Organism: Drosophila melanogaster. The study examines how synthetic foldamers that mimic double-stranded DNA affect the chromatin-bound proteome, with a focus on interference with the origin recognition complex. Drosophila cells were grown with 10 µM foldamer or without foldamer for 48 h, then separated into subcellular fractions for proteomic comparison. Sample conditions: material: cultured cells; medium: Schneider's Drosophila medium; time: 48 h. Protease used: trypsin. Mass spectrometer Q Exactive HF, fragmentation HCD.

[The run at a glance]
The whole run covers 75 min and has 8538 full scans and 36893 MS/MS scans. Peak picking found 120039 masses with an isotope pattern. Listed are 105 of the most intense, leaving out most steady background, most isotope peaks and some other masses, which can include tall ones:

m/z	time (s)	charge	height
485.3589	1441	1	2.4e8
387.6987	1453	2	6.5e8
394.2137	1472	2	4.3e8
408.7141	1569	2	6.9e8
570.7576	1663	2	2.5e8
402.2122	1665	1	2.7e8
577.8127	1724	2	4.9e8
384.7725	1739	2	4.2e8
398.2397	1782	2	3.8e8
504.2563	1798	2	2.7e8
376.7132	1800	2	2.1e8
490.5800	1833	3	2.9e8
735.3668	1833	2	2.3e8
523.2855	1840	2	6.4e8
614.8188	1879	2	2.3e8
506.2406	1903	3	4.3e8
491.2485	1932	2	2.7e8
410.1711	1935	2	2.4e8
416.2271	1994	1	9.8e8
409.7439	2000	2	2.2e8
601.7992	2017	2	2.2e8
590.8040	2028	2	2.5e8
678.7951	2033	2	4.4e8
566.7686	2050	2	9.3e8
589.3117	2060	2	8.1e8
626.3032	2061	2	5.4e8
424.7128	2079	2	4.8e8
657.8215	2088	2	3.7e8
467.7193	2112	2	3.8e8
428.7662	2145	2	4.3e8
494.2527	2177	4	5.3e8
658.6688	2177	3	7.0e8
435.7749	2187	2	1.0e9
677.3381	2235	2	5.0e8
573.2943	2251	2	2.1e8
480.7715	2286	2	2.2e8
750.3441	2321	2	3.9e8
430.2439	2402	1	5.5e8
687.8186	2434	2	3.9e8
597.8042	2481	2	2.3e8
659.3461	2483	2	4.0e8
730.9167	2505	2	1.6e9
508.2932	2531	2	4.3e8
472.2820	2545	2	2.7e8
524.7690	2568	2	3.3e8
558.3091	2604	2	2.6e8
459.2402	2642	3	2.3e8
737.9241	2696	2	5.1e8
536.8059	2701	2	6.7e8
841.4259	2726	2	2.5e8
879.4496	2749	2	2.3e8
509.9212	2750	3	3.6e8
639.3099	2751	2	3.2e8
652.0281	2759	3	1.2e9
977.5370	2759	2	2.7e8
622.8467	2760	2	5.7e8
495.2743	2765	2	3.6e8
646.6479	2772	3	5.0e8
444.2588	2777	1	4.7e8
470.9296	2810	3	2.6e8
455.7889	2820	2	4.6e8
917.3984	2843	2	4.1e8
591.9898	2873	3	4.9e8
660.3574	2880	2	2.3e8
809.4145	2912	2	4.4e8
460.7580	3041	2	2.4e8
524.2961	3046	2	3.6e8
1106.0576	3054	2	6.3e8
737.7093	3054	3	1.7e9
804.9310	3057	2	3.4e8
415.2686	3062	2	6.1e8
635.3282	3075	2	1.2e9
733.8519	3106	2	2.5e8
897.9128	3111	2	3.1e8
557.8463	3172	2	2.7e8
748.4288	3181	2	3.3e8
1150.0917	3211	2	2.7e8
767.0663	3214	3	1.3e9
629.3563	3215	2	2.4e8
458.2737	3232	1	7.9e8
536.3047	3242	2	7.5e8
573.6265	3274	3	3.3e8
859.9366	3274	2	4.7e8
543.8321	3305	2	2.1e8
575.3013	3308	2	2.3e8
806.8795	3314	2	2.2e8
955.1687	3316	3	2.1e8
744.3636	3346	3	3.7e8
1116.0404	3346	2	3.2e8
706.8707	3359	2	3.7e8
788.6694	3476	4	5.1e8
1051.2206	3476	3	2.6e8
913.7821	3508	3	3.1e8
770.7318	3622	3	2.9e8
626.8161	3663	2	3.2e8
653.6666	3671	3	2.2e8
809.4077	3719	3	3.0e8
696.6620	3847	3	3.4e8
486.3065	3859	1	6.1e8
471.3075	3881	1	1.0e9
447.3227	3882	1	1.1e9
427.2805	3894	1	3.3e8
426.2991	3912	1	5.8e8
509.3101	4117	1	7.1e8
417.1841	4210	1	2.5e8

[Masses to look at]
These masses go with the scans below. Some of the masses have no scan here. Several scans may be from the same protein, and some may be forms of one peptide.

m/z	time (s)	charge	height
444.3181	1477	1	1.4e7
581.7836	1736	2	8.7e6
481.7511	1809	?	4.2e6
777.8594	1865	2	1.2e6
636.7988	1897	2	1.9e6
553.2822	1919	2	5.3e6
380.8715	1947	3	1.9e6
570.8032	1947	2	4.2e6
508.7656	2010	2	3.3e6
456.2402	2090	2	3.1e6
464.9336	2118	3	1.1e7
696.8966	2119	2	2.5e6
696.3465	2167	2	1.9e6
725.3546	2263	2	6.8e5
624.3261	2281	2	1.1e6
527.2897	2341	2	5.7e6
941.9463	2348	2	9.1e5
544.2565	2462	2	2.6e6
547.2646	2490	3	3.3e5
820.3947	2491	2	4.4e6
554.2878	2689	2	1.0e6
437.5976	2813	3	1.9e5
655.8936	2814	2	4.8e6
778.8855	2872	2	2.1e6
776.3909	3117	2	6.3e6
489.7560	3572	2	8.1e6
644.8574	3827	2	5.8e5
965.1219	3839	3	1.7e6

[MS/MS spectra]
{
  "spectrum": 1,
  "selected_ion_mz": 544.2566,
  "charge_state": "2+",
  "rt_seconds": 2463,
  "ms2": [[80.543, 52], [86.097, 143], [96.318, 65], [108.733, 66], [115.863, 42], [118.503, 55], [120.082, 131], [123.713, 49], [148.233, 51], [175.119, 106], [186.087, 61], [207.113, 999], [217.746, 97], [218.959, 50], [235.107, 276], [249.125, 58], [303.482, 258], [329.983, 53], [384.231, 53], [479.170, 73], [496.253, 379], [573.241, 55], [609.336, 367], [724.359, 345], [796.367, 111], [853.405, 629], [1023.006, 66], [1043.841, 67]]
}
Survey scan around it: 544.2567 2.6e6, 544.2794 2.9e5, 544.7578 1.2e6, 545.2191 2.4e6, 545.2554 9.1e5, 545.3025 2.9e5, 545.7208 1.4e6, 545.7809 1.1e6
Call: SFEDIGTYR
Match confidence: confident, 99%
From: Ras-like protein 1 (Ras85D, P08646)
Fragment assignments: y1 175.119 | y4 496.253 | y5 609.336 | y6 724.359 | y7 853.405 | b2 235.107 | a2 207.113 | immonium L/I 86.097 | immonium F 120.082

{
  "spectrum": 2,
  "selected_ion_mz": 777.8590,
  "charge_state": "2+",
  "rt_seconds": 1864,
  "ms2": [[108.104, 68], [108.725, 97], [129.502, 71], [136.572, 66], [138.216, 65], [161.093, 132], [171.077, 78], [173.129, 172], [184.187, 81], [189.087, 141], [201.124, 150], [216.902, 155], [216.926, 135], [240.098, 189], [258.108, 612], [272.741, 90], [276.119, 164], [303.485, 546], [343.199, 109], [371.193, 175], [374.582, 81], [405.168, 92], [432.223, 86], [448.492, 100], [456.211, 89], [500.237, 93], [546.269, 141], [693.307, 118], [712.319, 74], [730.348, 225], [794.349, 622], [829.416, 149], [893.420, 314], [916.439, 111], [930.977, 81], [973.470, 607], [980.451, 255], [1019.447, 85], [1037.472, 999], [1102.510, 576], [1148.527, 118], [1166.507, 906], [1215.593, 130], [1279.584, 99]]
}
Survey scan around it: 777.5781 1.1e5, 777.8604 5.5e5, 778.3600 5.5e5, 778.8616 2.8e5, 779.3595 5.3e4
Call: TSSIEGSVTM[+15.9949]NGAER
Match confidence: confident, 99%
From: Uncharacterized protein, isoform B (CK02656, Q9VPJ9)
Fragment assignments: y4 432.223 | y5 546.269 | y6 693.307 | y7 794.349 | y8 893.420 | y9 980.451 | y10 1037.472 | y11 1166.507 | y12 1279.584 | b2 189.087 | b3 276.119 | y7-CH4SO 730.348 | y8-CH4SO 829.416 | y10-CH4SO 973.470 | y10-H2O 1019.447 | y11-CH4SO 1102.510 | y12-CH4SO 1215.593 | b2-H2O 171.077 | b3-H2O 258.108 | b4-H2O 371.193 | b5-H2O 500.237 | a2 161.093 | int SI-CO 173.129 | int SI 201.124

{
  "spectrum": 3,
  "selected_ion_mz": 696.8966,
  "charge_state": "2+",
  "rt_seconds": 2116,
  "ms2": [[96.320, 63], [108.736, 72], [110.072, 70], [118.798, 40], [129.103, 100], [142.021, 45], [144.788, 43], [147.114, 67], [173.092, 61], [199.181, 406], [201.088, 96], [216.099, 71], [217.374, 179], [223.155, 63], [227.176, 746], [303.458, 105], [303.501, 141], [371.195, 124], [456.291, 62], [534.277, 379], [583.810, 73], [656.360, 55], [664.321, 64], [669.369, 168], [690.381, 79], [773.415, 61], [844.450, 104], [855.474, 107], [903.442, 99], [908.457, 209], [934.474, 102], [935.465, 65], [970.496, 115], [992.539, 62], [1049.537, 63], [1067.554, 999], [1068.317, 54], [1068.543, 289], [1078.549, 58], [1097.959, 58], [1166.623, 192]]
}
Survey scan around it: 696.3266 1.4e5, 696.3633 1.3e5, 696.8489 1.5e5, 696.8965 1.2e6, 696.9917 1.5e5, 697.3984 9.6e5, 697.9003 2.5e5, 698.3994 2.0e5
Call: IIVPDSVHQASVK
Match confidence: confident, 99%
From: Endonuclease G inhibitor, isoform A (EndoGI, Q9V3V9)
Fragment assignments: y1 147.114 | y6 669.369 | y8 855.474 | y9 970.496 | y10 1067.554 | y10++ 534.277 | y11 1166.623 | y11++ 583.810 | b2 227.176 | y1-H2O 129.103 | y10-H2O 1049.537 | a2 199.181 | immonium H 110.072

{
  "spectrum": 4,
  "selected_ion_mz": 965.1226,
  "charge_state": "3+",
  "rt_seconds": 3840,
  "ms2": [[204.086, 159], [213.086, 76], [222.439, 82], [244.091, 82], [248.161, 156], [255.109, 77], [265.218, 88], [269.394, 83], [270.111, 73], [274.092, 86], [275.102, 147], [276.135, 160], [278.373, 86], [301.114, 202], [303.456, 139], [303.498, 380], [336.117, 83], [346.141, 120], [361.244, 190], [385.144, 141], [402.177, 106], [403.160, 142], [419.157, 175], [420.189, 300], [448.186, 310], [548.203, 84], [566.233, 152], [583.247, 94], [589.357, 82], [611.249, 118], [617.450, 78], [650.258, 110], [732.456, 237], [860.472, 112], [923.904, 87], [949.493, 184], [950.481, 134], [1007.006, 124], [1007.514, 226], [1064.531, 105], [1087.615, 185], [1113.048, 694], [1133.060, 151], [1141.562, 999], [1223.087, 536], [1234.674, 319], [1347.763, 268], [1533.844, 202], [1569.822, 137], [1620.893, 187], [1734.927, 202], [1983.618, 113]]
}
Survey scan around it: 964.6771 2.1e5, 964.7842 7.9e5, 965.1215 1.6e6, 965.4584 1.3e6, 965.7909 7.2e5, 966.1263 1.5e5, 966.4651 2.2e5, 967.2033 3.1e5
Call: GDAGFYGPDDYNSWIFNLRDEVLTK via the M+1 peak
Match confidence: confident, 99%
From: Endonuclease G inhibitor, isoform A (EndoGI, Q9V3V9)
Fragment assignments: y2 248.161 | y3 361.244 | y5 589.357 | y7 860.472 | y9 1087.615 | y10 1234.674 | y11 1347.763 | y12 1533.844 | y13 1620.893 | y14 1734.927 | y15++ 949.493 | y16++ 1007.006 | y17++ 1064.531 | y18++ 1113.048 | y19++ 1141.562 | y20++ 1223.087 | b3 244.091 | b4 301.114 | b5 448.186 | b6 611.249 | y19-NH3++ 1133.060 | b7-H2O 650.258 | a5 420.189 | a6 583.247 | int PD 213.086 | int AGF 276.135 | y16++ iso1 1007.514

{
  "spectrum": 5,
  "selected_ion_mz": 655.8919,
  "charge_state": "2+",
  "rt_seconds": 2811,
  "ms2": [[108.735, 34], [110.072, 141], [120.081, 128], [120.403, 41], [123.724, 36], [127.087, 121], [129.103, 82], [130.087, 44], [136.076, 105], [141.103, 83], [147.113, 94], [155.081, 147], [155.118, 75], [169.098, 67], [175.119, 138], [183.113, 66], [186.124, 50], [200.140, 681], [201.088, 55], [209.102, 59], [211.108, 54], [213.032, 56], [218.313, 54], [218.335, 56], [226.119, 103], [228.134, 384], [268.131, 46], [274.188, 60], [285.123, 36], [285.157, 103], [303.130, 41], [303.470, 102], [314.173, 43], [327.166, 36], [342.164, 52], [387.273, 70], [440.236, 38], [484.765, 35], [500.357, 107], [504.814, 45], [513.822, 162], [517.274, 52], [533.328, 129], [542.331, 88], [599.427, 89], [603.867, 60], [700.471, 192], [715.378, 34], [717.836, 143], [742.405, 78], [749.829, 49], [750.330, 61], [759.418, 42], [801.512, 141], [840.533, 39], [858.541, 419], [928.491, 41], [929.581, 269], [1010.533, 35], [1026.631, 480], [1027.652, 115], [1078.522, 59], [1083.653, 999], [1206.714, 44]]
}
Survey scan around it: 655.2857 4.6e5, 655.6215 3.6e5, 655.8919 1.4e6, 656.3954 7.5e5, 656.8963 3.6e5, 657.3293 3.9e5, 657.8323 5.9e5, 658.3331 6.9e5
Call: NIGPAGTTVIIVR
Match confidence: confident, 99%
From: Phosphoserine aminotransferase (Psat, Q9VAN0)
Fragment assignments: y1 175.119 | y2 274.188 | y3 387.273 | y4 500.357 | y5 599.427 | y6 700.471 | y7 801.512 | y8 858.541 | y9 929.581 | y10 1026.631 | y10++ 513.822 | y11 1083.653 | y11++ 542.331 | b2 228.134 | b3 285.157 | y8-H2O 840.533 | y10-H2O++ 504.814 | y11-H2O++ 533.328 | b2-NH3 211.108 | b3-NH3 268.131 | a2 200.140 | int GP-CO 127.087 | int PA-CO 141.103 | int GP 155.081 | int PA 169.098 | int GPA 226.119 | int PAGT 327.166

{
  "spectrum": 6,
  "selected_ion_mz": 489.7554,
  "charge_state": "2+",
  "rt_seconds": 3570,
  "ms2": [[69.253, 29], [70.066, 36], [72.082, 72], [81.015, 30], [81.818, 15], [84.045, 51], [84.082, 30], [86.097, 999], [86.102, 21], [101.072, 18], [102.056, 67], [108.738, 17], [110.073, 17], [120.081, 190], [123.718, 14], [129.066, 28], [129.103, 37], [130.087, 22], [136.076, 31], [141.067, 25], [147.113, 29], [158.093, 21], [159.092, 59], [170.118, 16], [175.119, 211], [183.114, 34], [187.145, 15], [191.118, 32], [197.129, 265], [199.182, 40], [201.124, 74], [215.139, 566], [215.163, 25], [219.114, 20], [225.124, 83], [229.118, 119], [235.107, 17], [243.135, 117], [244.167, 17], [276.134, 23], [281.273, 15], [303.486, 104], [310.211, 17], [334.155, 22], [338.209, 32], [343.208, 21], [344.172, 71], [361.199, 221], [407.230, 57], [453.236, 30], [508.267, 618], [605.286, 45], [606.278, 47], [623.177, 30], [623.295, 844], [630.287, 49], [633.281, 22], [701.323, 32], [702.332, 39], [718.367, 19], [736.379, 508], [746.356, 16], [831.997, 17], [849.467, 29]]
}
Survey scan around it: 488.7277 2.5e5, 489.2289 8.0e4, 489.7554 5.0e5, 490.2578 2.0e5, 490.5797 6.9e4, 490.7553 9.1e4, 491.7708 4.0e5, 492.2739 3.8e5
Call: ELLDFWR
Match confidence: confident, 99%
From: Endonuclease G inhibitor, isoform A (EndoGI, Q9V3V9)
Fragment assignments: y1 175.119 | y2 361.199 | y3 508.267 | y4 623.295 | y5 736.379 | y6 849.467 | b2 243.135 | y1-NH3 158.093 | y2-NH3 344.172 | y4-H2O 605.286 | y5-H2O 718.367 | b2-H2O 225.124 | b3-H2O 338.209 | b4-H2O 453.236 | a1 102.056 | a2 215.139 | int LD-CO 201.124 | int LD 229.118 | int FW 334.155 | immonium E-H2O 84.045 | immonium L/I 86.097 | immonium F 120.081 | immonium W 159.092

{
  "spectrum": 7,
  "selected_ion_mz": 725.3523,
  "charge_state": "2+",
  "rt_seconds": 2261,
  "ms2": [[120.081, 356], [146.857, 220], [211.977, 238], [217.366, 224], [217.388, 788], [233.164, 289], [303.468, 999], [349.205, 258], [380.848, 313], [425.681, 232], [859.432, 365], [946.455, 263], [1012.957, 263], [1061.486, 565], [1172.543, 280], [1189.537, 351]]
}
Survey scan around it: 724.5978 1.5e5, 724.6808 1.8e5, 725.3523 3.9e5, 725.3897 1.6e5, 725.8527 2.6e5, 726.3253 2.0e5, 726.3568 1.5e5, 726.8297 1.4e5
Call: FLQDSAELNEQR
Match confidence: fairly confident, 90%
From: Conserved oligomeric Golgi complex subunit 8 (Cog8, Q9VKH0)
Fragment assignments: y7 859.432 | y8 946.455 | y9 1061.486 | y10 1189.537 | a2 233.164 | immonium F 120.081

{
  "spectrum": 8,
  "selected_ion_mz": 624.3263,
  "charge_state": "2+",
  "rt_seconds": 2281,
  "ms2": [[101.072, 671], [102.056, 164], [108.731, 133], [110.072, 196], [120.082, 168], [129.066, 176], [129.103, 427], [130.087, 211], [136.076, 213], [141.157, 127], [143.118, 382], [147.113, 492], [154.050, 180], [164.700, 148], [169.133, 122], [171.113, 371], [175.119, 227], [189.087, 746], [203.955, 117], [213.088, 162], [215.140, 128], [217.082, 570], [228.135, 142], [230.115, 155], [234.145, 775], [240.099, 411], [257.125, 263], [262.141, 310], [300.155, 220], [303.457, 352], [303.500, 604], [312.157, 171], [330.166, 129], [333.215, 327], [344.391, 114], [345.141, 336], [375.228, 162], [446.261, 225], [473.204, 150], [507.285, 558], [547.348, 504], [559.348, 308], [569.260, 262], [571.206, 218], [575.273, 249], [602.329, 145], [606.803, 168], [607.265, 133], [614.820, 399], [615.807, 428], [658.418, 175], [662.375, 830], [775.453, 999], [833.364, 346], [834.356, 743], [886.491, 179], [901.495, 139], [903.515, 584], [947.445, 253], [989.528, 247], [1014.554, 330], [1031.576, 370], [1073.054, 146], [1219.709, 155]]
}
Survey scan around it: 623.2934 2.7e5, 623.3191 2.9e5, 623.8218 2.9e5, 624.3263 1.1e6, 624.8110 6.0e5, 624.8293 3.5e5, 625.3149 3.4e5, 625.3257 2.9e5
Call: SEQQLDTLVSK
Match confidence: confident, 99%
From: Conserved oligomeric Golgi complex subunit 8 (Cog8, Q9VKH0)
Fragment assignments: y1 147.113 | y2 234.145 | y3 333.215 | y5 547.348 | y6 662.375 | y7 775.453 | y8 903.515 | y9 1031.576 | b2 217.082 | b3 345.141 | b4 473.204 | y1-H2O 129.103 | y1-NH3 130.087 | y8-NH3 886.491 | y9-NH3 1014.554 | y9-H2O++ 507.285 | b5-NH3 569.260 | a2 189.087 | p-NH3++ 615.807 | int TL 215.140 | int QQ 257.125 | int LDT-H2O 312.157 | int LDT 330.166 | immonium Q 101.072 | immonium E 102.056

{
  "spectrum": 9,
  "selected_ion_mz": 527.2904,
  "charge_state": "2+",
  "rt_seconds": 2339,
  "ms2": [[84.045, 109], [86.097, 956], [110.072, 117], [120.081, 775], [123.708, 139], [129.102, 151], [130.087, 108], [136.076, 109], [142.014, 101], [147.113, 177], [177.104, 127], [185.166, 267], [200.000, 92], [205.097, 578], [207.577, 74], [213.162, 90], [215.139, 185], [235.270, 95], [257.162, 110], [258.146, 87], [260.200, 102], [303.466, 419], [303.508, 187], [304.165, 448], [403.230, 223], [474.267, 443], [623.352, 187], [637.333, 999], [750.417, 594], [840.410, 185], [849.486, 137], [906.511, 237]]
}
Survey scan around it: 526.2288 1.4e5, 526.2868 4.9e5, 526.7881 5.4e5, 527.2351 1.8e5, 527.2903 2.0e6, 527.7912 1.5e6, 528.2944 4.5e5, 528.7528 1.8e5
Call: FGVIYAGAQK
Match confidence: confident, 99%
From: Phosphoserine aminotransferase (Psat, Q9VAN0)
Fragment assignments: y1 147.113 | y4 403.230 | y5 474.267 | y6 637.333 | y7 750.417 | y8 849.486 | y9 906.511 | b2 205.097 | b3 304.165 | y1-H2O 129.102 | y1-NH3 130.087 | y2-H2O 257.162 | y2-NH3 258.146 | a2 177.104 | int VI-CO 185.166 | int VI 213.162 | immonium Q-NH3 84.045 | immonium L/I 86.097 | immonium F 120.081 | immonium Y 136.076

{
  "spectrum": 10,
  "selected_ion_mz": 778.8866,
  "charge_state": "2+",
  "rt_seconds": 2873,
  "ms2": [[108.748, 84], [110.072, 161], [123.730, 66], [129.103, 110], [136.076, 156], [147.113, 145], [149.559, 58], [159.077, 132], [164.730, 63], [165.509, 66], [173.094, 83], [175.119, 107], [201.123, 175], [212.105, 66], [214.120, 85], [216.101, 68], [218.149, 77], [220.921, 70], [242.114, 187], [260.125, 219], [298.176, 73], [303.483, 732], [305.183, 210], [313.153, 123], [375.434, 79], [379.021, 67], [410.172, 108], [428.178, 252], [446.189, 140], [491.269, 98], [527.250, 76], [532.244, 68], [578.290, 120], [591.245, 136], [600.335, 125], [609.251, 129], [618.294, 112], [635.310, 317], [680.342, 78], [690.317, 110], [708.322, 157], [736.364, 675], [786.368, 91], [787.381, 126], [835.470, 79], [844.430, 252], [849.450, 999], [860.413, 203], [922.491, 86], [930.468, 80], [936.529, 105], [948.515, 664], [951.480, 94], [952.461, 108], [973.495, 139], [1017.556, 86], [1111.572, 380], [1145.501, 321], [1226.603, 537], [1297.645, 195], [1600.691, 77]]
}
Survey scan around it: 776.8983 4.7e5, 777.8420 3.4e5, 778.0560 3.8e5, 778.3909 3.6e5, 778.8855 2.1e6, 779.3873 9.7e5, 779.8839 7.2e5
Call: TGTADYVITGSWSAK
Match confidence: confident, 99%
From: Phosphoserine aminotransferase (Psat, Q9VAN0)
Fragment assignments: y1 147.113 | y2 218.149 | y3 305.183 | y4 491.269 | y5 578.290 | y6 635.310 | y7 736.364 | y8 849.450 | y9 948.515 | y10 1111.572 | y11 1226.603 | y12 1297.645 | b2 159.077 | b3 260.125 | b5 446.189 | b6 609.251 | b7 708.322 | y1-H2O 129.103 | y2-NH3 201.123 | y6-NH3 618.294 | b3-H2O 242.114 | b4-H2O 313.153 | b5-H2O 428.178 | b6-H2O 591.245 | b7-H2O 690.317 | int TA 173.094 | immonium Y 136.076

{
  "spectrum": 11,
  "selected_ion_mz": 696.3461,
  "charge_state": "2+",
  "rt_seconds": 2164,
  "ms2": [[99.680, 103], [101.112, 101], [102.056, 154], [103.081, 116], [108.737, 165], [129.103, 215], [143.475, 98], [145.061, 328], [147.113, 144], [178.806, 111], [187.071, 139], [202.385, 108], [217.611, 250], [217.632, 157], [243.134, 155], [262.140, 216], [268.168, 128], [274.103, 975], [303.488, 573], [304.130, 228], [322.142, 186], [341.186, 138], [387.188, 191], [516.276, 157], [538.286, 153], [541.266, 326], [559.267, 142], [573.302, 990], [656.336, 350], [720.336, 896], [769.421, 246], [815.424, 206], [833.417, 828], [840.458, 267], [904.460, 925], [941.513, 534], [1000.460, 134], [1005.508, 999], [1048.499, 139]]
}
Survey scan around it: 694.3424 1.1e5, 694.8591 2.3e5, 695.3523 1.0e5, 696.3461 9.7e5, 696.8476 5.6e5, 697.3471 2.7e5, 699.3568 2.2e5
Call: SGELTAIM[+15.9949]GPSGAGK
Match confidence: confident, 99%
From: Uncharacterized protein, isoform B (CK02656, Q9VPJ9)
Fragment assignments: y1 147.113 | y6 516.276 | y7 573.302 | y8 720.336 | y9 833.417 | y10 904.460 | y11 1005.508 | b2 145.061 | b3 274.103 | b4 387.188 | b6 559.267 | y1-H2O 129.103 | y8-CH4SO 656.336 | y9-CH4SO 769.421 | y9-H2O 815.424 | y10-CH4SO 840.458 | y11-CH4SO 941.513 | b6-H2O 541.266 | int GE 187.071 | int EL 243.134 | immonium E 102.056

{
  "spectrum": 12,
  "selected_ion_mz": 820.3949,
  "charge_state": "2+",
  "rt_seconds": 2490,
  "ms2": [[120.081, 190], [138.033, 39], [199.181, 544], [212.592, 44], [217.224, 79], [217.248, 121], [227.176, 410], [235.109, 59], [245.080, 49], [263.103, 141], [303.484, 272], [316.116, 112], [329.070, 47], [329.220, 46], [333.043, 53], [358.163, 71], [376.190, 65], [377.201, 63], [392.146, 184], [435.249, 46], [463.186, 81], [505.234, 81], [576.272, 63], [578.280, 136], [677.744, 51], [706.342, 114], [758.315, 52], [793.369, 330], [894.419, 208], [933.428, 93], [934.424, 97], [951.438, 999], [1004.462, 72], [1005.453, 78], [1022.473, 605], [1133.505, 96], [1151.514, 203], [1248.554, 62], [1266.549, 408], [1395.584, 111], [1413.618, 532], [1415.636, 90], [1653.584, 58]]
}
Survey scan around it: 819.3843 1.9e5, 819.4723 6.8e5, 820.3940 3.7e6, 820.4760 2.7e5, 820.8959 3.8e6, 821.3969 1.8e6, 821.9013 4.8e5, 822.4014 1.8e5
Call: LLFDEAGTSQSNTEK
Match confidence: confident, 99%
From: Endonuclease G inhibitor, isoform A (EndoGI, Q9V3V9)
Fragment assignments: y3 377.201 | y5 578.280 | y6 706.342 | y7 793.369 | y8 894.419 | y9 951.438 | y10 1022.473 | y11 1151.514 | y12 1266.549 | y13 1413.618 | b2 227.176 | y9-H2O 933.428 | y9-NH3 934.424 | y10-H2O 1004.462 | y10-NH3 1005.453 | y11-H2O 1133.505 | a2 199.181 | int FD-CO 235.109 | int FD 263.103 | int DEA 316.116 | int LFD 376.190 | int FDE 392.146 | int FDEA 463.186 | int LFDE 505.234 | immonium F 120.081

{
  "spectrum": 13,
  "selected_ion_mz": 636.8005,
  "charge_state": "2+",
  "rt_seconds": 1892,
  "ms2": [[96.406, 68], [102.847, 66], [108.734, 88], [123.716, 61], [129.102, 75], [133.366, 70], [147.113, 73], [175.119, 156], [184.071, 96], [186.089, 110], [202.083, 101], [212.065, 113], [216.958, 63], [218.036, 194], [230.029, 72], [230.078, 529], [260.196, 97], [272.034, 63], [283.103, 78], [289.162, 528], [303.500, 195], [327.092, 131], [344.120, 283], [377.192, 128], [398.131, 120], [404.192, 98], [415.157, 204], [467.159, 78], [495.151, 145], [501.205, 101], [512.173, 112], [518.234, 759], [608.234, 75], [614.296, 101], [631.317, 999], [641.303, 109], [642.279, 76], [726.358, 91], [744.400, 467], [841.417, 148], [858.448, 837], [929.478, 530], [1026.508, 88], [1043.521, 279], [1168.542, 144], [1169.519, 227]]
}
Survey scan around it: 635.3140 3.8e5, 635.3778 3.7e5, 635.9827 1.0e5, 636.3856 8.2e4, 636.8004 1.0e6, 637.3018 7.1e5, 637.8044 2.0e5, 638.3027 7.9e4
Call: NDNANLLNDNR
Match confidence: confident, 99%
From: Uncharacterized protein, isoform B (CK02656, Q9VPJ9)
Fragment assignments: y1 175.119 | y2 289.162 | y3 404.192 | y4 518.234 | y5 631.317 | y6 744.400 | y7 858.448 | y8 929.478 | y9 1043.521 | b2 230.078 | b3 344.120 | b4 415.157 | b6 642.279 | y4-NH3 501.205 | y5-NH3 614.296 | y7-NH3 841.417 | y9-NH3 1026.508 | b2-H2O 212.065 | b3-NH3 327.092 | b4-NH3 398.131 | b5-NH3 512.173 | a2 202.083 | int NA 186.089

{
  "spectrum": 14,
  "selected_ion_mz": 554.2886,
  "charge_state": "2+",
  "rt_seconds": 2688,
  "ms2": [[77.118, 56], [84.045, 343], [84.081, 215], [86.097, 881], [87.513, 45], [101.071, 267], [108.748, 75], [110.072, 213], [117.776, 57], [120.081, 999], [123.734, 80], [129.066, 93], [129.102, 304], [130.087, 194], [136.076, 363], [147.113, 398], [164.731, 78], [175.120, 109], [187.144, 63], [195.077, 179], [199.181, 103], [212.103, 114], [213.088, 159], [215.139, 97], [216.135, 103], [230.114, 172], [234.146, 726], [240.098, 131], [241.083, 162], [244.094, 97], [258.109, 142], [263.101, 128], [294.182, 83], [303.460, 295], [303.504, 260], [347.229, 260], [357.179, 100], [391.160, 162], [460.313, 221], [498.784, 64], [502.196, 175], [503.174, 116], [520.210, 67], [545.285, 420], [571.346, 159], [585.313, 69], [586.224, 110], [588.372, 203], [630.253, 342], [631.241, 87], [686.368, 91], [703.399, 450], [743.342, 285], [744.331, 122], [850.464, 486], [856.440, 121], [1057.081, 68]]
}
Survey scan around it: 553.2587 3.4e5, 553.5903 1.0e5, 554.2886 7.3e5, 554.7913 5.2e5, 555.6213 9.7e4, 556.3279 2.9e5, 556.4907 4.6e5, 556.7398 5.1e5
Call: QEFDQLLSK
Match confidence: confident, 99%
From: Serpin 4 (Spn42Da, Q7K8Y5)
Fragment assignments: y1 147.113 | y2 234.146 | y3 347.229 | y4 460.313 | y5 588.372 | y6 703.399 | y7 850.464 | b2 258.109 | b4 520.210 | y1-H2O 129.102 | y1-NH3 130.087 | y2-H2O 216.135 | y5-NH3 571.346 | y6-NH3 686.368 | b2-H2O 240.098 | b2-NH3 241.083 | b4-H2O 502.196 | b4-NH3 503.174 | b5-H2O 630.253 | b5-NH3 631.241 | b6-H2O 743.342 | a1 101.071 | a2 230.114 | p-H2O++ 545.285 | int DQ 244.094 | int FD 263.101 | int DQL 357.179 | int FDQ 391.160 | immonium E-H2O 84.045 | immonium K-NH3 84.081 | immonium L/I 86.097 | immonium F 120.081

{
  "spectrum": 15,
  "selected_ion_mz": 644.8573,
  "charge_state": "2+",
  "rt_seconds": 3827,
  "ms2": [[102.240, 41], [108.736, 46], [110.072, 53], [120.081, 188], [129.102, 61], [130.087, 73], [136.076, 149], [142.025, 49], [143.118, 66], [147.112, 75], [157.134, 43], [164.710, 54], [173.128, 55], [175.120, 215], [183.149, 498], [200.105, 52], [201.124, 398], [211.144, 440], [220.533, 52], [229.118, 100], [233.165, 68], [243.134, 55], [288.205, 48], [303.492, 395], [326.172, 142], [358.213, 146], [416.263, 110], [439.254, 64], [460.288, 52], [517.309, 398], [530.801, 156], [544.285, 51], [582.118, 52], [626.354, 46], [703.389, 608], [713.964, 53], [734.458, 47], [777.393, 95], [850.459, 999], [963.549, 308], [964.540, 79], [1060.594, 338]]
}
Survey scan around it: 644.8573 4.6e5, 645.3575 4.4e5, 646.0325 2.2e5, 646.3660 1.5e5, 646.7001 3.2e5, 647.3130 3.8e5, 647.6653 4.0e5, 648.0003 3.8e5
Call: DLPLFWGSVVR
Match confidence: confident, 99%
From: Serpin 4 (Spn42Da, Q7K8Y5)
Fragment assignments: y1 175.120 | y4 460.288 | y5 517.309 | y6 703.389 | y7 850.459 | y8 963.549 | y9 1060.594 | y9++ 530.801 | b2 229.118 | b3 326.172 | b4 439.254 | a2 201.124 | int LP-CO 183.149 | int LP 211.144 | int PLF 358.213 | immonium F 120.081

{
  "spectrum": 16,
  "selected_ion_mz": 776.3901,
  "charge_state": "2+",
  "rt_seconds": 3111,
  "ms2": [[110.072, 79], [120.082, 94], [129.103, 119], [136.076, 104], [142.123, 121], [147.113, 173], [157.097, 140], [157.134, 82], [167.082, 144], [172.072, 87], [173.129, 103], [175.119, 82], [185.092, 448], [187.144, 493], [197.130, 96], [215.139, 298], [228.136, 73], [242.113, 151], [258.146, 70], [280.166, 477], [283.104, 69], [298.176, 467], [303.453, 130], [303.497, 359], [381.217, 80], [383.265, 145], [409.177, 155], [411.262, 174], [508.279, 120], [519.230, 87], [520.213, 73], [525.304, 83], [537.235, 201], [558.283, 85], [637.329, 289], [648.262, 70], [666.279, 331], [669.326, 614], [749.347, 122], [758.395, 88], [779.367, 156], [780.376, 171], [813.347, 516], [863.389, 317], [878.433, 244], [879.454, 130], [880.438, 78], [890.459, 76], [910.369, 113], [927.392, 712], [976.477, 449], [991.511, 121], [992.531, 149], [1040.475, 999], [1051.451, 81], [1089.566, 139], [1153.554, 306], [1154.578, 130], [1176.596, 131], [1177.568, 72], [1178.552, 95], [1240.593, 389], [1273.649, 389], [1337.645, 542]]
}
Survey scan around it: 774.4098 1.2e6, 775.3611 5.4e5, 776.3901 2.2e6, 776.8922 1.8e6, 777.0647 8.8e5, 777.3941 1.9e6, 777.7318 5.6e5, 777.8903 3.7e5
Call: ITPSILNFEQM[+15.9949]DK
Match confidence: confident, 99%
From: Phosphoserine aminotransferase (Psat, Q9VAN0)
Fragment assignments: y1 147.113 | y3 409.177 | y4 537.235 | y5 666.279 | y6 813.347 | y7 927.392 | y8 1040.475 | y9 1153.554 | y10 1240.593 | y11 1337.645 | y11++ 669.326 | b2 215.139 | y1-H2O 129.103 | y4-H2O 519.230 | y4-NH3 520.213 | y5-H2O 648.262 | y6-CH4SO 749.347 | y7-CH4SO 863.389 | y7-NH3 910.369 | y8-CH4SO 976.477 | y9-CH4SO 1089.566 | y10-CH4SO 1176.596 | y11-CH4SO 1273.649 | y11-CH4SO++ 637.329 | b2-H2O 197.130 | b4-H2O 381.217 | a2 187.144 | int PS-CO 157.097 | int PS-H2O 167.082 | int PS 185.092 | int LN 228.136 | int PSI-H2O 280.166 | int PSI 298.176 | int PSIL 411.262 | int PSILN 525.304 | immonium F 120.082

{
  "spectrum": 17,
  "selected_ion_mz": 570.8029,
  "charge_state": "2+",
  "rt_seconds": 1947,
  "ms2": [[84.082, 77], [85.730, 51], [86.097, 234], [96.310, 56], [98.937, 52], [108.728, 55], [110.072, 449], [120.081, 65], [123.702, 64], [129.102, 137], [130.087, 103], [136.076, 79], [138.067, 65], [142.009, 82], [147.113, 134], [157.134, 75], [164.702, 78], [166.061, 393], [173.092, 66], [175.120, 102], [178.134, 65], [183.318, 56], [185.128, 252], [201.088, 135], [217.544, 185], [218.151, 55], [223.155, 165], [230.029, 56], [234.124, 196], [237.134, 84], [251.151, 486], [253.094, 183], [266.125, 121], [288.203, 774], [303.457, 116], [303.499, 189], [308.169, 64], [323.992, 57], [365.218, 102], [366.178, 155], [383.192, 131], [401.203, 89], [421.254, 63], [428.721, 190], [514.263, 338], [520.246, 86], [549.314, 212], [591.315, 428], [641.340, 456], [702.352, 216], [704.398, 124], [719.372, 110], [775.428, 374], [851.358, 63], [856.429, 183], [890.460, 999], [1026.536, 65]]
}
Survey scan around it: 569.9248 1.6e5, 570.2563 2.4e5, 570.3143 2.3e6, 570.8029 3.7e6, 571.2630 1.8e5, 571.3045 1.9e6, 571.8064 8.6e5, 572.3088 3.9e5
Call: IHDATISDLR
Match confidence: confident, 99%
From: Phosphoserine aminotransferase (Psat, Q9VAN0)
Fragment assignments: y1 175.120 | y2 288.203 | y6 704.398 | y7 775.428 | y8 890.460 | y9++ 514.263 | b2 251.151 | b3 366.178 | a2 223.155 | int AT 173.092 | int HD 253.094 | int DATI 401.203 | immonium L/I 86.097 | immonium H 110.072
Probable co-eluting peptide: IAVHQPEFAK [z=2] - y1 147.113 | b2 185.128 | y2 218.151 | y3 365.218 | b4 421.254 | b5 549.314 | y5 591.315 | y6 719.372 | y7 856.429 | y9 1026.536

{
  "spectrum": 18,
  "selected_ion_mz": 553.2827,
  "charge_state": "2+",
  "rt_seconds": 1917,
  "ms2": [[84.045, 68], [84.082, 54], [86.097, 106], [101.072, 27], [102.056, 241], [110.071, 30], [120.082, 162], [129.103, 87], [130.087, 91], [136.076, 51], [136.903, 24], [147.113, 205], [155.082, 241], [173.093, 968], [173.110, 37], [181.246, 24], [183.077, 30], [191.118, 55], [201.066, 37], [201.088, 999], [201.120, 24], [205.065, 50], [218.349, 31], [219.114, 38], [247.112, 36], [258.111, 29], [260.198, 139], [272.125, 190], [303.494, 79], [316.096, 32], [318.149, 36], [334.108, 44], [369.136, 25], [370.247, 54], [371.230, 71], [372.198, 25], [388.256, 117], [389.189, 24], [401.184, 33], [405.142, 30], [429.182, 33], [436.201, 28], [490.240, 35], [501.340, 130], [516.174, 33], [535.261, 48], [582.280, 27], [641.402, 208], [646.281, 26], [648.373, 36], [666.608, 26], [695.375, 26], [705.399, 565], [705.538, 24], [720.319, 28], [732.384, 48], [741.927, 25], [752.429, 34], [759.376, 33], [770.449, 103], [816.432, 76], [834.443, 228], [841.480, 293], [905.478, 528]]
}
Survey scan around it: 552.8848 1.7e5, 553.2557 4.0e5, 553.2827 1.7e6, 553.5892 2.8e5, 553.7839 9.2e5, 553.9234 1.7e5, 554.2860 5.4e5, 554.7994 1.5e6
Call: AEAEGM[+15.9949]IQLK
Match confidence: confident, 99%
From: Phosphoserine aminotransferase (Psat, Q9VAN0)
Fragment assignments: y1 147.113 | y2 260.198 | y3 388.256 | y4 501.340 | y5 648.373 | y6 705.399 | y7 834.443 | y8 905.478 | b2 201.088 | b3 272.125 | y1-H2O 129.103 | y1-NH3 130.087 | y3-H2O 370.247 | y3-NH3 371.230 | y6-CH4SO 641.402 | y7-H2O 816.432 | y8-CH4SO 841.480 | b2-H2O 183.077 | a2 173.093 | int GM[+15.9949] 205.065 | int AEG 258.111 | int EGM[+15.9949]-H2O 316.096 | int GM[+15.9949]I 318.149 | int EGM[+15.9949] 334.108 | int M[+15.9949]IQ 389.189 | int AEGM[+15.9949] 405.142 | immonium E-H2O 84.045 | immonium K-NH3 84.082 | immonium L/I 86.097 | immonium Q 101.072 | immonium E 102.056

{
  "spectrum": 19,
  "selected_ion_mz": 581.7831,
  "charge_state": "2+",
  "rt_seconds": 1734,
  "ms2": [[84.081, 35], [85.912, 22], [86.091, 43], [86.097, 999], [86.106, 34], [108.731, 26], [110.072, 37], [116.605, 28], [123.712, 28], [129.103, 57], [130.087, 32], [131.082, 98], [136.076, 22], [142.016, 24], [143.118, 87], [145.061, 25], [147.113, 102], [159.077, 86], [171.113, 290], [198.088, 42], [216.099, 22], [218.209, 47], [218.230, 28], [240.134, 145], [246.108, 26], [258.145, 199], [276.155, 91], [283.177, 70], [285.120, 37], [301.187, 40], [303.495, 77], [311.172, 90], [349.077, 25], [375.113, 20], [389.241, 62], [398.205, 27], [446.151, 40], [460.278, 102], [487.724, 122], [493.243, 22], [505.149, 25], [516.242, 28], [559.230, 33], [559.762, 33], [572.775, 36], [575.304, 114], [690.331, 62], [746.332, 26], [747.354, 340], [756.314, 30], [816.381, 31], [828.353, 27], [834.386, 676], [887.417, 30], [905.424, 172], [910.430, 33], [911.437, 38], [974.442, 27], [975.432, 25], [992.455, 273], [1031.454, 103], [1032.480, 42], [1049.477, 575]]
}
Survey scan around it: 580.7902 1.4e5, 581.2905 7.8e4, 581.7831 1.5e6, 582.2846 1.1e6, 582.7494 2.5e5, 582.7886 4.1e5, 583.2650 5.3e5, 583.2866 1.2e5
Call: IGSASGDDALEK
Match confidence: confident, 99%
From: Phosphoserine aminotransferase (Psat, Q9VAN0)
Fragment assignments: y1 147.113 | y2 276.155 | y3 389.241 | y4 460.278 | y5 575.304 | y6 690.331 | y7 747.354 | y8 834.386 | y9 905.424 | y10 992.455 | y11 1049.477 | b2 171.113 | b3 258.145 | b10 887.417 | y1-H2O 129.103 | y1-NH3 130.087 | y8-H2O 816.381 | y10-H2O 974.442 | y10-NH3 975.432 | y10-H2O++ 487.724 | y11-H2O++ 516.242 | b3-H2O 240.134 | b4-H2O 311.172 | b5-H2O 398.205 | b9-H2O 756.314 | a2 143.118 | p-H2O++ 572.775 | int SA-CO 131.082 | int GS 145.061 | int SA 159.077 | int GSA-H2O 198.088 | int GSA 216.099 | int SAS 246.108 | int SGDD 375.113 | immonium K-NH3 84.081 | immonium L/I 86.097

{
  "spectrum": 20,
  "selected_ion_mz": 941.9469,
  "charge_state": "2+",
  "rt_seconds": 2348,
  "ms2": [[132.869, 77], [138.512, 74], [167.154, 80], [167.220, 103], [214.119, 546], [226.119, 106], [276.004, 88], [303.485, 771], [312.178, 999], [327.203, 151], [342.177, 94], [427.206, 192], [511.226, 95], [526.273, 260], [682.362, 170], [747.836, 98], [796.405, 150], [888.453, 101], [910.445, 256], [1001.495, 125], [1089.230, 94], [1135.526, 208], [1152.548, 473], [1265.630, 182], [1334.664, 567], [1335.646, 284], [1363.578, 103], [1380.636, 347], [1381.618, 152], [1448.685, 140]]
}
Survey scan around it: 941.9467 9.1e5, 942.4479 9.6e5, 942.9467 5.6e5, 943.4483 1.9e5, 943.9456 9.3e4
Call: no peptide assigned

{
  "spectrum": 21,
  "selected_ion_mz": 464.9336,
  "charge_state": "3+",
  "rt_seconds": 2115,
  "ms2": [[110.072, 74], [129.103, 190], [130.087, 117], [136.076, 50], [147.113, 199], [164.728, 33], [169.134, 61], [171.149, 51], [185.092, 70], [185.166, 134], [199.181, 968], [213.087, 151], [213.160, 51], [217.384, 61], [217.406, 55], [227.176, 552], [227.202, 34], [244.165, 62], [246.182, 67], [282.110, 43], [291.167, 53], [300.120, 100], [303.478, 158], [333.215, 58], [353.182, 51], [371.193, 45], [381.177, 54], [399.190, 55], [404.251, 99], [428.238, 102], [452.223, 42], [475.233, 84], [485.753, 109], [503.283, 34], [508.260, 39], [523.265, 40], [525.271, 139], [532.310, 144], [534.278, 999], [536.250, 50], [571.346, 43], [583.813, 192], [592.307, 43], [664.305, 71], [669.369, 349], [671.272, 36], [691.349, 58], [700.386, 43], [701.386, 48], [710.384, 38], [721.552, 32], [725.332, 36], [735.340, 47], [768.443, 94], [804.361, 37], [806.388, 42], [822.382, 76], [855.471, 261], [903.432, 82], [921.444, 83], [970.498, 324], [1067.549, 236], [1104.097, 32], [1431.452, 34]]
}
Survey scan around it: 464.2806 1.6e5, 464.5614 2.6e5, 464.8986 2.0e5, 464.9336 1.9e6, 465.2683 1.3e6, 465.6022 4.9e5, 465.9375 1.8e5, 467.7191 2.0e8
The same neutral mass as scan 3, at another charge and at about the same time. Recurring here: that scan's b2, y1, y6, y8, y9, y10, y10++ and y11++.
Call: IIVPDSVHQASVK
Match confidence: confident, 99%
From: Endonuclease G inhibitor, isoform A (EndoGI, Q9V3V9)
Fragment assignments: y1 147.113 | y2 246.182 | y3 333.215 | y4 404.251 | y5 532.310 | y6 669.369 | y7 768.443 | y8 855.471 | y8++ 428.238 | y9 970.498 | y9++ 485.753 | y10 1067.549 | y10++ 534.278 | y11++ 583.813 | b2 227.176 | y1-H2O 129.103 | y1-NH3 130.087 | y10-H2O++ 525.271 | a2 199.181 | int PD-CO 185.092 | int IV-CO 185.166 | int PD 213.087 | int IV 213.160 | int PDS-H2O 282.110 | int PDS 300.120 | int VPDS 399.190 | int SVHQ 452.223 | int PDSVH 536.250 | int PDSVHQ 664.305 | immonium H 110.072

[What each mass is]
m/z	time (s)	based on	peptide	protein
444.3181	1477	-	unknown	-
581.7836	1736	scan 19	IGSASGDDALEK	Psat
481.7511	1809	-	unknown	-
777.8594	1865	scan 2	TSSIEGSVTM[+15.9949]NGAER	Uncharacterized protein, isoform B (Q9VPJ9)
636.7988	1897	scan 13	NDNANLLNDNR	Uncharacterized protein, isoform B (Q9VPJ9)
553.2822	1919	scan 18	AEAEGM[+15.9949]IQLK	Psat
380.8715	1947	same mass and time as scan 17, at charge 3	IHDATISDLR	Psat
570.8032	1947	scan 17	IHDATISDLR	Psat
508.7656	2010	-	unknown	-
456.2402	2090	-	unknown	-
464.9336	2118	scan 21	IIVPDSVHQASVK	EndoGI
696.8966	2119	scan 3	IIVPDSVHQASVK	EndoGI
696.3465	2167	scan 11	SGELTAIM[+15.9949]GPSGAGK	Uncharacterized protein, isoform B (Q9VPJ9)
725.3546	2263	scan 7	FLQDSAELNEQR	Cog8
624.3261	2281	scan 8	SEQQLDTLVSK	Cog8
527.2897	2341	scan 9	FGVIYAGAQK	Psat
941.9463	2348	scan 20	unknown	-
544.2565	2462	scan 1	SFEDIGTYR	Ras85D
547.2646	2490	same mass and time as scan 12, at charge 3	LLFDEAGTSQSNTEK	EndoGI
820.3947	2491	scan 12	LLFDEAGTSQSNTEK	EndoGI
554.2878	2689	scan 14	QEFDQLLSK	Spn42Da
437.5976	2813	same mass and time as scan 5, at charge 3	NIGPAGTTVIIVR	Psat
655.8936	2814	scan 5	NIGPAGTTVIIVR	Psat
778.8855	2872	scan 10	TGTADYVITGSWSAK	Psat
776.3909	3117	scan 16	ITPSILNFEQM[+15.9949]DK	Psat
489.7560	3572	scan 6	ELLDFWR	EndoGI
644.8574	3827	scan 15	DLPLFWGSVVR	Spn42Da
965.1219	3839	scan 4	GDAGFYGPDDYNSWIFNLRDEVLTK via the M+1 peak	EndoGI

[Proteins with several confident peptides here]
- Scans 2, 11 and 13: 3 peptides of Uncharacterized protein, isoform B (CK02656, Q9VPJ9). These scans cover residues 4-14, 76-90 and 102-116 of its 698 residues.
- Scans 3, 4, 6, 12 and 21: 4 peptides of Endonuclease G inhibitor, isoform A (EndoGI, Q9V3V9). These scans cover residues 73-87, 122-128, 234-246 and 282-306 of its 359 residues.
- Scans 5, 9, 10, 16, 17, 18 and 19: 7 peptides of Phosphoserine aminotransferase (Psat, Q9VAN0). These scans cover residues 47-56, 89-103, 185-207, 217-229, 301-312 and 318-327 of its 364 residues.
- Scans 7 and 8: 2 peptides of Conserved oligomeric Golgi complex subunit 8 (Cog8, Q9VKH0). These scans cover residues 94-104 and 115-126 of its 570 residues.
- Scans 14 and 15: 2 peptides of Serpin 4 (Spn42Da, Q7K8Y5). These scans cover residues 138-146 and 400-410 of its 424 residues.